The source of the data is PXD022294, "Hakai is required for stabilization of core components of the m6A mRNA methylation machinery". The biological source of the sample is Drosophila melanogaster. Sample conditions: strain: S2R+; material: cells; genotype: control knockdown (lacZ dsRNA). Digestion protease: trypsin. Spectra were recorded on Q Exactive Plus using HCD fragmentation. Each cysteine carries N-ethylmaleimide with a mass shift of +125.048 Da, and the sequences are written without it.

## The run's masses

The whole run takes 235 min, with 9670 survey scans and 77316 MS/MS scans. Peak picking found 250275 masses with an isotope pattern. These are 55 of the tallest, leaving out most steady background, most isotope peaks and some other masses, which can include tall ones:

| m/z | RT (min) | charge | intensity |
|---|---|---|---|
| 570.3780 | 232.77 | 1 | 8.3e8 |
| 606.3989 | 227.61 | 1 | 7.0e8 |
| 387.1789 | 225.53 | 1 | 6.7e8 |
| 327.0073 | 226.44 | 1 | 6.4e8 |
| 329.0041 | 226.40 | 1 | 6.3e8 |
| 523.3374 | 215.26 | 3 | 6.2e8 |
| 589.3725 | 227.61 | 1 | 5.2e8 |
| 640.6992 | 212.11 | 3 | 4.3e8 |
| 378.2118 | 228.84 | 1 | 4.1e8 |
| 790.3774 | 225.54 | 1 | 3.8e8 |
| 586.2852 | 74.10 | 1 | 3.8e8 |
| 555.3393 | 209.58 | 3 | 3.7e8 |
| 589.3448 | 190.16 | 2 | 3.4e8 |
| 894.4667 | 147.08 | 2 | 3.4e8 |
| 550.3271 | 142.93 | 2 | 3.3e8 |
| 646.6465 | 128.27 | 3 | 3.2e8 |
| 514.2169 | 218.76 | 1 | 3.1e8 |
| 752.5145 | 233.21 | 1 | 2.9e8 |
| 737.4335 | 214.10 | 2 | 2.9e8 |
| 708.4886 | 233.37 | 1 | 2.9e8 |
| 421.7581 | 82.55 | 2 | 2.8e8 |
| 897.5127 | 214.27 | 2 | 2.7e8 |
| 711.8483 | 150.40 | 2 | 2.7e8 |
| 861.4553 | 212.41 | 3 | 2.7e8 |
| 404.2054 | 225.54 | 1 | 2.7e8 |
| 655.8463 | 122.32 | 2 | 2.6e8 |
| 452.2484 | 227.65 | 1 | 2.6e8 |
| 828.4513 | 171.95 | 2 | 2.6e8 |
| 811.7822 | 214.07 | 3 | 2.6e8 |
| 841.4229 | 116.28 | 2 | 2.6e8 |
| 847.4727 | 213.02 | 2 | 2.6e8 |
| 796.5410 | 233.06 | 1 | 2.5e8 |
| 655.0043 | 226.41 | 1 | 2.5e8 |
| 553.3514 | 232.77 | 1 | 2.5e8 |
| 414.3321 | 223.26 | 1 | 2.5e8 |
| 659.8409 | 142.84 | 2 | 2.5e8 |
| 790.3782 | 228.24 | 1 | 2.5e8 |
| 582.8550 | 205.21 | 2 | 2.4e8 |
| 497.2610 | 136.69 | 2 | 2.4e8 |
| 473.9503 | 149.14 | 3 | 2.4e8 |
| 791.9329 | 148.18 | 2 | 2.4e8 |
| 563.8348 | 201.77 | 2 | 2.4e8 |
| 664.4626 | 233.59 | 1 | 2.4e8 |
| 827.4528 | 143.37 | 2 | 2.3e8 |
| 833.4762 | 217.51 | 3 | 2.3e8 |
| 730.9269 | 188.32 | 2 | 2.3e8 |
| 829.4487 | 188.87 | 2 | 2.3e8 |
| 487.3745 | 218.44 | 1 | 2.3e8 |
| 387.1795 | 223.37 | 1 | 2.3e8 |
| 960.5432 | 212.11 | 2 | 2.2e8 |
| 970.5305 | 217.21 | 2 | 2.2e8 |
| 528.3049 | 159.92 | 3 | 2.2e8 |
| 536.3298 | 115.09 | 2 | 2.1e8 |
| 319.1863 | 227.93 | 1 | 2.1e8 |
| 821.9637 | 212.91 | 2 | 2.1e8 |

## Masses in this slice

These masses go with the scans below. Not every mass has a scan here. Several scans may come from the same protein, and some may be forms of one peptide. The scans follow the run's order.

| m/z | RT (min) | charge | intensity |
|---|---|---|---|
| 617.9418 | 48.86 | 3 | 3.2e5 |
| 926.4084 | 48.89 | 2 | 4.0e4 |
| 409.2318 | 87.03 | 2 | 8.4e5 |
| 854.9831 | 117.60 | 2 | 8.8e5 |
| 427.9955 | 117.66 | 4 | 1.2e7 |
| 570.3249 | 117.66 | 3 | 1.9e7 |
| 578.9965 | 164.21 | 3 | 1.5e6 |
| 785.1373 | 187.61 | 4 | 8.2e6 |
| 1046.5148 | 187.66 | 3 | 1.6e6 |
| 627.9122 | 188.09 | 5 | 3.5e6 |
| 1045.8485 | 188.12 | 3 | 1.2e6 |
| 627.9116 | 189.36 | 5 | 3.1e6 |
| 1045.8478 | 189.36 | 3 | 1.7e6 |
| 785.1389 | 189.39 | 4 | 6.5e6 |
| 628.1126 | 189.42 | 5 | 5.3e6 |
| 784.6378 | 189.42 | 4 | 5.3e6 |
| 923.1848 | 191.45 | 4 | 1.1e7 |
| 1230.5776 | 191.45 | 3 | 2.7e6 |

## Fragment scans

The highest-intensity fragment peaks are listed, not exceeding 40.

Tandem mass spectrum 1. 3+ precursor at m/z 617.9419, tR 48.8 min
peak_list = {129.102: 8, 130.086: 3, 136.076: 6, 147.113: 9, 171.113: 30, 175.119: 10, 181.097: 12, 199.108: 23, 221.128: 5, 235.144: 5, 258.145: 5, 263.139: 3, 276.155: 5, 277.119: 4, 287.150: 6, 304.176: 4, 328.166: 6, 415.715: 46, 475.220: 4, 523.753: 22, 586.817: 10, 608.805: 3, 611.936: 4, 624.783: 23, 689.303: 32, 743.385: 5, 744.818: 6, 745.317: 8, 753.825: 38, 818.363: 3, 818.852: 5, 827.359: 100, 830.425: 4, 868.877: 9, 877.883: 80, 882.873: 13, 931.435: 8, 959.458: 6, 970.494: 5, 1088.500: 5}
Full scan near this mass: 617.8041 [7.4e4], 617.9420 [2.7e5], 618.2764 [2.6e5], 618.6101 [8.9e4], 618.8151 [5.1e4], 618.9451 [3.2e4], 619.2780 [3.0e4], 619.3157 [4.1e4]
Fragment ions:
175.119 → y1 +R
830.425 → y7
415.715 → y7++
523.753 → y9++ +TD
624.783 → y11++ +SD
689.303 → y12++ +E
753.825 → y13++ +E
827.359 → y14++ +F
877.883 → y15++ +T
199.108 → b2 +PT
475.220 → b4 +FE
744.818 → y13-H2O++
745.317 → y13-NH3++
818.852 → y14-NH3++
868.877 → y15-H2O++
181.097 → b2-H2O
328.166 → b3-H2O
171.113 → a2
611.936 → precursor-H2O+++
277.119 → int FE
Top candidate: PTFEESDTDGRENAQR, 0.99

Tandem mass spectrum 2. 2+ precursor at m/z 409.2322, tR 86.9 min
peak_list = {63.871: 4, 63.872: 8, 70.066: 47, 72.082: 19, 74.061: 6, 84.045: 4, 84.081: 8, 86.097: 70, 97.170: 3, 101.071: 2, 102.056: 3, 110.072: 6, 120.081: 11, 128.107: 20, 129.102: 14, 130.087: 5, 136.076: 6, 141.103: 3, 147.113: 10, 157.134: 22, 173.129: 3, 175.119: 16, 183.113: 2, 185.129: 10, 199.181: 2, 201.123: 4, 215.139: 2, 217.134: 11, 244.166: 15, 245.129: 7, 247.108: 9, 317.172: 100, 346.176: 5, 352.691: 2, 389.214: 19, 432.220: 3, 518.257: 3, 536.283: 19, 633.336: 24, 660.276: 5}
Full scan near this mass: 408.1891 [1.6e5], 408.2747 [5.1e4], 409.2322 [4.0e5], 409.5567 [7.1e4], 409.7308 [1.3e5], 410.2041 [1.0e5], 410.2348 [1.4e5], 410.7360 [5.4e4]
Fragment ions:
175.119 → y1 +R
389.214 → y3 +VD
536.283 → y4 +F
633.336 → y5 +P
317.172 → y5++
352.691 → y6++ +A
185.129 → b2 +LA
157.134 → a2
217.134 → int PF-CO
245.129 → int PF
70.066 → imm P
72.082 → imm V
86.097 → imm L/I
120.081 → imm F
Top candidate: LAPFVDR, 0.98

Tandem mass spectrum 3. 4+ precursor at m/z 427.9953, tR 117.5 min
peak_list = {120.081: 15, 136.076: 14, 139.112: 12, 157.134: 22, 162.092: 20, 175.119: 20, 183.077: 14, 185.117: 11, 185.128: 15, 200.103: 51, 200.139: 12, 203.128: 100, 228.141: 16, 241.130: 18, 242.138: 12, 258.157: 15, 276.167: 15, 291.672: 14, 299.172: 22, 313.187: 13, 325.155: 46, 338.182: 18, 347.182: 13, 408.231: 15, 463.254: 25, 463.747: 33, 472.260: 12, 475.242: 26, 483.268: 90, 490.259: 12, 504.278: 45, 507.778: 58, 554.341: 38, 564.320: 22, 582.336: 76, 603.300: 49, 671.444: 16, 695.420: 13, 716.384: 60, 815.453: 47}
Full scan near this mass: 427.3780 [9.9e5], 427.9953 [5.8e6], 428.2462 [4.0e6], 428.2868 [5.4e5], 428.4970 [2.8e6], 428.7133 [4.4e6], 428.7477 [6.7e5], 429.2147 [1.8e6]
Fragment ions:
175.119 → y1 +R
338.182 → y2 +Y
475.242 → y3 +H
603.300 → y4 +Q
716.384 → y5 +I
815.453 → y6 +V
408.231 → y6++
472.260 → y7++ +Q
507.778 → y8++ +A
564.320 → y9++ +L
258.157 → b2 +TR
483.268 → b4 +PQ
242.138 → b4++
582.336 → b5 +V
291.672 → b5++
695.420 → b6 +L
463.747 → y7-NH3++
241.130 → b2-NH3
554.341 → a5
157.134 → int LA-CO
185.128 → int LA
200.103 → int AQ
299.172 → int AQV
313.187 → int LAQ
136.076 → imm Y
Top candidate: TRPQVLAQVIQHYR, 0.99

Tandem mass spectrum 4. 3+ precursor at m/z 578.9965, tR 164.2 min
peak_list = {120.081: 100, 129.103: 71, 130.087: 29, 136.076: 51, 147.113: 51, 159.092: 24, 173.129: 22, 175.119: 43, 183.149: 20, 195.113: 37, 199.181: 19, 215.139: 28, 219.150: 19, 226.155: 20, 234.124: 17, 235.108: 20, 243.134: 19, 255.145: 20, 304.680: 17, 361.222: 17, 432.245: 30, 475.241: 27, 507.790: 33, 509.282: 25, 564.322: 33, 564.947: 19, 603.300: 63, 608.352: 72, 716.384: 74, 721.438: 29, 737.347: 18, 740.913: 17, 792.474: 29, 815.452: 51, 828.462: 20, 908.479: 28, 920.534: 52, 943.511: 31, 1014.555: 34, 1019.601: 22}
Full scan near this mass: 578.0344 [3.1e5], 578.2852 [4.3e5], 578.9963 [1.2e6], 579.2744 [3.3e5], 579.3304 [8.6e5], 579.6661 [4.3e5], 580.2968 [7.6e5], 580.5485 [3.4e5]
Compared with scan 3, the neutral mass is about 26.02 Da heavier. Shared peaks include scan 3's y1, y3, y4, y5, y6 and y9++. Shifted by that mass, divided by the ion's charge: that scan's b4 to 509.282, b4++ to 255.145, b5 to 608.352, b5++ to 304.680, b6 to 721.438.
Fragment ions:
175.119 → y1 +R
475.241 → y3 +HY
603.300 → y4 +Q
716.384 → y5 +I
815.452 → y6 +V
943.511 → y7 +Q
1014.555 → y8 +A
564.322 → y9++ +L
509.282 → b4
255.145 → b4++
608.352 → b5 +V
304.680 → b5++
721.438 → b6 +L
361.222 → b6++
792.474 → b7 +A
920.534 → b8 +Q
1019.601 → b9 +V
136.076 → imm Y
Top candidate: (+26)-TRPQVLAQVIQHYR, 0.70

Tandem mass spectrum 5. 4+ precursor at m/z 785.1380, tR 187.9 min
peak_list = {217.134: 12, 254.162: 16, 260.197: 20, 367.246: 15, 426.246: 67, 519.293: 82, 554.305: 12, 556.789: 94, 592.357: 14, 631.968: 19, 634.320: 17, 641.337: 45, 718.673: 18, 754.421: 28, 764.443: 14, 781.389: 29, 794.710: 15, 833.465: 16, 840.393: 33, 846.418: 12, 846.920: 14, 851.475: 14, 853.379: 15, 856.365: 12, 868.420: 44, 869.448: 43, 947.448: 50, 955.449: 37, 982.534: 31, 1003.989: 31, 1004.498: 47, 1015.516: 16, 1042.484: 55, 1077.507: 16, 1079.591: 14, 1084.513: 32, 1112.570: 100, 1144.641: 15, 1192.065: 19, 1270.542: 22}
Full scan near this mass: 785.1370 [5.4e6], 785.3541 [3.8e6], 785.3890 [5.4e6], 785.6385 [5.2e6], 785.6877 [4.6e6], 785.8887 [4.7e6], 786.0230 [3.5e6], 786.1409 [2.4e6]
Fragment ions:
426.246 → y4
554.305 → y5 +Q
641.337 → y6 +S
754.421 → y7 +L
869.448 → y8 +D
982.534 → y9 +L
846.418 → b15++
631.968 → b17+++ +SD
1003.989 → b18++ +L
1077.507 → b19++ +M(ox)
718.673 → b19+++
794.710 → b21+++ +LD
254.162 → y2-H2O
846.920 → b15++ M+1
1004.498 → b18++ M+1
Top candidate: VSEAFHYLSHAQHAISDLM(ox)LDLSQPGPR selected as M+2, 0.90

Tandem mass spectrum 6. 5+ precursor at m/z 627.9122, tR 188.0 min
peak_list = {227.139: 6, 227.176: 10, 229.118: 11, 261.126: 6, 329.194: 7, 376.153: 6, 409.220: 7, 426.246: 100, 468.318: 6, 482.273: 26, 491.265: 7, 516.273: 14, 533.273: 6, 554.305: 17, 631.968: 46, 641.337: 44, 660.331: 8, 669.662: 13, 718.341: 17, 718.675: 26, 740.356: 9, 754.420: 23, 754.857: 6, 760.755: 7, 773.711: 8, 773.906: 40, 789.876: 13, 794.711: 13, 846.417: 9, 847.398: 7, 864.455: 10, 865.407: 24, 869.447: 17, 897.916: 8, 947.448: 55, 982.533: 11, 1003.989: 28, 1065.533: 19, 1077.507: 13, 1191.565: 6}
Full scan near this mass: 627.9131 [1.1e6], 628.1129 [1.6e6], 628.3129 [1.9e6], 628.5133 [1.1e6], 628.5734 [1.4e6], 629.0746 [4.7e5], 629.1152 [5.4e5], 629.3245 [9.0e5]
Fragment ions:
329.194 → y3 +GPR
426.246 → y4 +P
554.305 → y5 +Q
641.337 → y6 +S
754.420 → y7 +L
869.447 → y8 +D
982.533 → y9 +L
789.876 → b14++
846.417 → b15++ +I
631.968 → b17+++ +SD
1003.989 → b18++ +L
669.662 → b18+++
1077.507 → b19++ +M(ox)
718.675 → b19+++
1191.565 → b21++ +LD
794.711 → b21+++
409.220 → y4-NH3
229.118 → int DL
261.126 → int LM(ox)
376.153 → int DLM(ox)
Top candidate: VSEAFHYLSHAQHAISDLM(ox)LDLSQPGPR, 0.90

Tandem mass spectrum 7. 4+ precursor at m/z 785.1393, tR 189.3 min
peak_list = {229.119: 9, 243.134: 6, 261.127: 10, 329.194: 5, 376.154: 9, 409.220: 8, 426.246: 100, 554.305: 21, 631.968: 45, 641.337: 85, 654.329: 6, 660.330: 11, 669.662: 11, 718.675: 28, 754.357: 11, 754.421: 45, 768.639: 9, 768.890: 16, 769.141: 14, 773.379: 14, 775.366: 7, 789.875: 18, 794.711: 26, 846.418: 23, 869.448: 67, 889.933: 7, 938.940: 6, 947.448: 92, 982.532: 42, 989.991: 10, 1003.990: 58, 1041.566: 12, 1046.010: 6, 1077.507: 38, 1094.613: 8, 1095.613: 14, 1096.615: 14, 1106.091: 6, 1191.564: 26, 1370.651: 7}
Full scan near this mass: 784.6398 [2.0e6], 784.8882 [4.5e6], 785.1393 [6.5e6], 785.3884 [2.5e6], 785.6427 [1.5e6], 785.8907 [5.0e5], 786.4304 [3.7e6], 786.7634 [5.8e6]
Fragment ions:
329.194 → y3 +GPR
426.246 → y4 +P
554.305 → y5 +Q
641.337 → y6 +S
754.421 → y7 +L
869.448 → y8 +D
982.532 → y9 +L
1370.651 → b12
754.357 → b13++ +H
789.875 → b14++ +A
846.418 → b15++ +I
889.933 → b16++ +S
631.968 → b17+++ +D
1003.990 → b18++ +L
669.662 → b18+++
1077.507 → b19++ +M(ox)
718.675 → b19+++
1191.564 → b21++ +LD
794.711 → b21+++
409.220 → y4-NH3
938.940 → b17-NH3++
768.639 → precursor-CH4SO++++
229.119 → int DL
261.127 → int LM(ox)
376.154 → int DLM(ox)
768.890 → precursor-CH4SO++++ M+1
769.141 → precursor-CH4SO++++ M+2
Top candidate: VSEAFHYLSHAQHAISDLM(ox)LDLSQPGPR selected as M+2, 0.98

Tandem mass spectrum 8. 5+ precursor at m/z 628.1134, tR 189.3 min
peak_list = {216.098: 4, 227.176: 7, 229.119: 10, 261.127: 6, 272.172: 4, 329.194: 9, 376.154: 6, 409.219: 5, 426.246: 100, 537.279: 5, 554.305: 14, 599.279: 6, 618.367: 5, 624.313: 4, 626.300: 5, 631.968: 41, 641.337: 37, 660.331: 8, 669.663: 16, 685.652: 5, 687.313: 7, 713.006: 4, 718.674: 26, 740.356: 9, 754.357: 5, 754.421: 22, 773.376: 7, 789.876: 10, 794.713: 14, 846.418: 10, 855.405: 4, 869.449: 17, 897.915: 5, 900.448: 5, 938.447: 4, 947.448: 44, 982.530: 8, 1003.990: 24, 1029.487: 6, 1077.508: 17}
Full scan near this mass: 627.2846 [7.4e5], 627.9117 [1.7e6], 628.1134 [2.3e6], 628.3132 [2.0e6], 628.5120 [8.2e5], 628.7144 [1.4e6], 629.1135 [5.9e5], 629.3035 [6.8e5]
Fragment ions:
272.172 → y2 +PR
329.194 → y3 +G
426.246 → y4 +P
554.305 → y5 +Q
641.337 → y6 +S
754.421 → y7 +L
869.449 → y8 +D
982.530 → y9 +L
754.357 → b13++
789.876 → b14++ +A
846.418 → b15++ +I
631.968 → b17+++ +SD
1003.990 → b18++ +L
669.663 → b18+++
1077.508 → b19++ +M(ox)
718.674 → b19+++
794.713 → b21+++ +LD
409.219 → y4-NH3
537.279 → y5-NH3
938.447 → b17-H2O++
624.313 → precursor-H2O^5
216.098 → int SQ
229.119 → int DL
261.127 → int LM(ox)
376.154 → int DLM(ox)
Top candidate: VSEAFHYLSHAQHAISDLM(ox)LDLSQPGPR selected as M+1, 0.98

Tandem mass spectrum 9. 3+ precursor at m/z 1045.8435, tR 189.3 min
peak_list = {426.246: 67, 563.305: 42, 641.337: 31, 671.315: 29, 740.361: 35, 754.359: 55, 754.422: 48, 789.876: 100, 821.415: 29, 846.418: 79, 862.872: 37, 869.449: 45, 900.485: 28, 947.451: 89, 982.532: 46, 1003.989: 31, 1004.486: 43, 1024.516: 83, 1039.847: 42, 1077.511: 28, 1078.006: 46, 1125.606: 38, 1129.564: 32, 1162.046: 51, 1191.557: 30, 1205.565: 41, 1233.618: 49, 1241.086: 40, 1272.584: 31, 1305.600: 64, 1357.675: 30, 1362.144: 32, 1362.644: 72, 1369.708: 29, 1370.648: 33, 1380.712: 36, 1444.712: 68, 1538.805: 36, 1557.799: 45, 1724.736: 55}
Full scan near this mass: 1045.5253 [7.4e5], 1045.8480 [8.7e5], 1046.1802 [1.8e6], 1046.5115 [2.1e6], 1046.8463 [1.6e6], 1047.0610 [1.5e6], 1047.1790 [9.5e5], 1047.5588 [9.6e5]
Same neutral mass as scan 6, in a different charge state. Recurring here: that scan's b18++, b19++, b21++, y4, y6, y7, y8 and y9.
Fragment ions:
426.246 → y4
641.337 → y6 +SQ
754.422 → y7 +L
869.449 → y8 +D
982.532 → y9 +L
1129.564 → y10 +M(ox)
1357.675 → y12 +DL
1444.712 → y13 +S
1557.799 → y14 +I
671.315 → b6
1370.648 → b12
754.359 → b13++ +H
789.876 → b14++ +A
846.418 → b15++ +I
1003.989 → b18++ +SDL
1077.511 → b19++ +M(ox)
1191.557 → b21++ +LD
1380.712 → y13-CH4SO
1024.516 → precursor-CH4SO+++
1039.847 → precursor-H2O+++
1004.486 → b18++ M+1
1078.006 → b19++ M+1
Top candidate: VSEAFHYLSHAQHAISDLM(ox)LDLSQPGPR, 0.90

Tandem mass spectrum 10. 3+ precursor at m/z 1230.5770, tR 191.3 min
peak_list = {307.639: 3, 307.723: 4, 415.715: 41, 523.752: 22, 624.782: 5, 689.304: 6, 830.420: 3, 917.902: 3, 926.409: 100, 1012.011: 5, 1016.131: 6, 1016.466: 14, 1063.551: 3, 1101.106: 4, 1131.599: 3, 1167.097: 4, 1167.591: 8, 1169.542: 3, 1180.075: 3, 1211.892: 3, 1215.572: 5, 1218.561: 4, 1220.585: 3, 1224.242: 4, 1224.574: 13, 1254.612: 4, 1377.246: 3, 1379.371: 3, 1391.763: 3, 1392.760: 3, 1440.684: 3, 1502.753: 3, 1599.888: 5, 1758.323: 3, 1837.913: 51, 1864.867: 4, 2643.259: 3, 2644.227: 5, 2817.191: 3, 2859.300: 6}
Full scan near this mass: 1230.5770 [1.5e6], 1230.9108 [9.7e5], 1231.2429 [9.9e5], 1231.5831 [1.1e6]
Fragment ions:
830.420 → y7
415.715 → y7++
523.752 → y9++ +TD
624.782 → y11++ +SD
689.304 → y12++ +E
926.409 → y16++
1254.612 → b10
1837.913 → b15
2859.300 → b24
917.902 → y16-NH3++
1224.242 → precursor-H2O+++
1224.574 → precursor-NH3+++
Top candidate: LAPFVDRYYEILQNDPTFEESDTDGRENAQR selected as M+1, 0.60

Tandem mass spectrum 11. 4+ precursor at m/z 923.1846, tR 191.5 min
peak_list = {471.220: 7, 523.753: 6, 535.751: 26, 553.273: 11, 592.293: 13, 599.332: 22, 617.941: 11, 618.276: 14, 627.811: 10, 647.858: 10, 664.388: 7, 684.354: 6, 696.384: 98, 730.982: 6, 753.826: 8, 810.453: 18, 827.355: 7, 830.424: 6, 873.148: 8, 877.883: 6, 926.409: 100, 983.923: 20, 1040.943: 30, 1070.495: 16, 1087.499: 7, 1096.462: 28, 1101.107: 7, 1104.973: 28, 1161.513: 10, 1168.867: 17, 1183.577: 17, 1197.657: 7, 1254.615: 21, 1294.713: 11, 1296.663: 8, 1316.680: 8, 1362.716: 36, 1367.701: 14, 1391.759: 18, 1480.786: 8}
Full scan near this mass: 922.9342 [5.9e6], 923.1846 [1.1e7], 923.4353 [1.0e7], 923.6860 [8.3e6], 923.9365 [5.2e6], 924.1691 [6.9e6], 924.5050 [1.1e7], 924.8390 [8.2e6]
Fragment ions:
830.424 → y7
523.753 → y9++ +TD
753.826 → y13++
827.355 → y14++ +F
877.883 → y15++ +T
926.409 → y16++ +P
617.941 → y16+++
983.923 → y17++ +D
1040.943 → y18++ +N
1104.973 → y19++ +Q
1087.499 → y27+++
1168.867 → y29+++ +PF
1254.615 → b10
627.811 → b10++
1367.701 → b11 +I
684.354 → b11++
1480.786 → b12 +L
1096.462 → y19-NH3++
471.220 → int LQND
618.276 → y16+++ M+1
Top candidate: LAPFVDRYYEILQNDPTFEESDTDGRENAQR selected as M+1, 0.90

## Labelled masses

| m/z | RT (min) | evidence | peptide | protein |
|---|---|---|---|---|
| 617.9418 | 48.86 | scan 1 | PTFEESDTDGRENAQR | clone 2.45 |
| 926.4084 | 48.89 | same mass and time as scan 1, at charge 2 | PTFEESDTDGRENAQR | clone 2.45 |
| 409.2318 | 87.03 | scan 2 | LAPFVDR | clone 2.45 |
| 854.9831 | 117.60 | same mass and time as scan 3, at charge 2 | TRPQVLAQVIQHYR | clone 2.45 |
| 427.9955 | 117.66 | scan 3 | TRPQVLAQVIQHYR | clone 2.45 |
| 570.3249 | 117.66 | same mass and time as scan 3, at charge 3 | TRPQVLAQVIQHYR | clone 2.45 |
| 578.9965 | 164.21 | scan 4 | (+26)-TRPQVLAQVIQHYR (uncertain) | clone 2.45, if the peptide is right |
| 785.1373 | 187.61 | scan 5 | VSEAFHYLSHAQHAISDLM(ox)LDLSQPGPR selected as M+2 | clone 2.45 |
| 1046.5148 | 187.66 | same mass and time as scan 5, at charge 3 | VSEAFHYLSHAQHAISDLM(ox)LDLSQPGPR selected as M+2 | clone 2.45 |
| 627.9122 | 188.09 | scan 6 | VSEAFHYLSHAQHAISDLM(ox)LDLSQPGPR | clone 2.45 |
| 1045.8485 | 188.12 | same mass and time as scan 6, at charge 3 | VSEAFHYLSHAQHAISDLM(ox)LDLSQPGPR | clone 2.45 |
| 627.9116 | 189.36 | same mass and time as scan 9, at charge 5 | VSEAFHYLSHAQHAISDLM(ox)LDLSQPGPR | clone 2.45 |
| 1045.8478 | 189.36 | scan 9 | VSEAFHYLSHAQHAISDLM(ox)LDLSQPGPR | clone 2.45 |
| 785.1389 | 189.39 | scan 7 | VSEAFHYLSHAQHAISDLM(ox)LDLSQPGPR selected as M+2 | clone 2.45 |
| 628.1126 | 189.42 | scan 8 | VSEAFHYLSHAQHAISDLM(ox)LDLSQPGPR selected as M+1 | clone 2.45 |
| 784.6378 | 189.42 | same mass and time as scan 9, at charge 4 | VSEAFHYLSHAQHAISDLM(ox)LDLSQPGPR | clone 2.45 |
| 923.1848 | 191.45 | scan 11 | LAPFVDRYYEILQNDPTFEESDTDGRENAQR selected as M+1 | clone 2.45 |
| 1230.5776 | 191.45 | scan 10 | LAPFVDRYYEILQNDPTFEESDTDGRENAQR selected as M+1 (uncertain) | clone 2.45, if the peptide is right |

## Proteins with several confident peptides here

- Scans 1, 2, 3, 5, 6, 7, 8, 9 and 11: 5 peptides of Large proline-rich protein BAG6 (clone 2.45, B7Z0D3). These scans cover residues 345-358, 364-394 and 399-426 of its 1346 residues. Scans 4 and 10 may belong here too.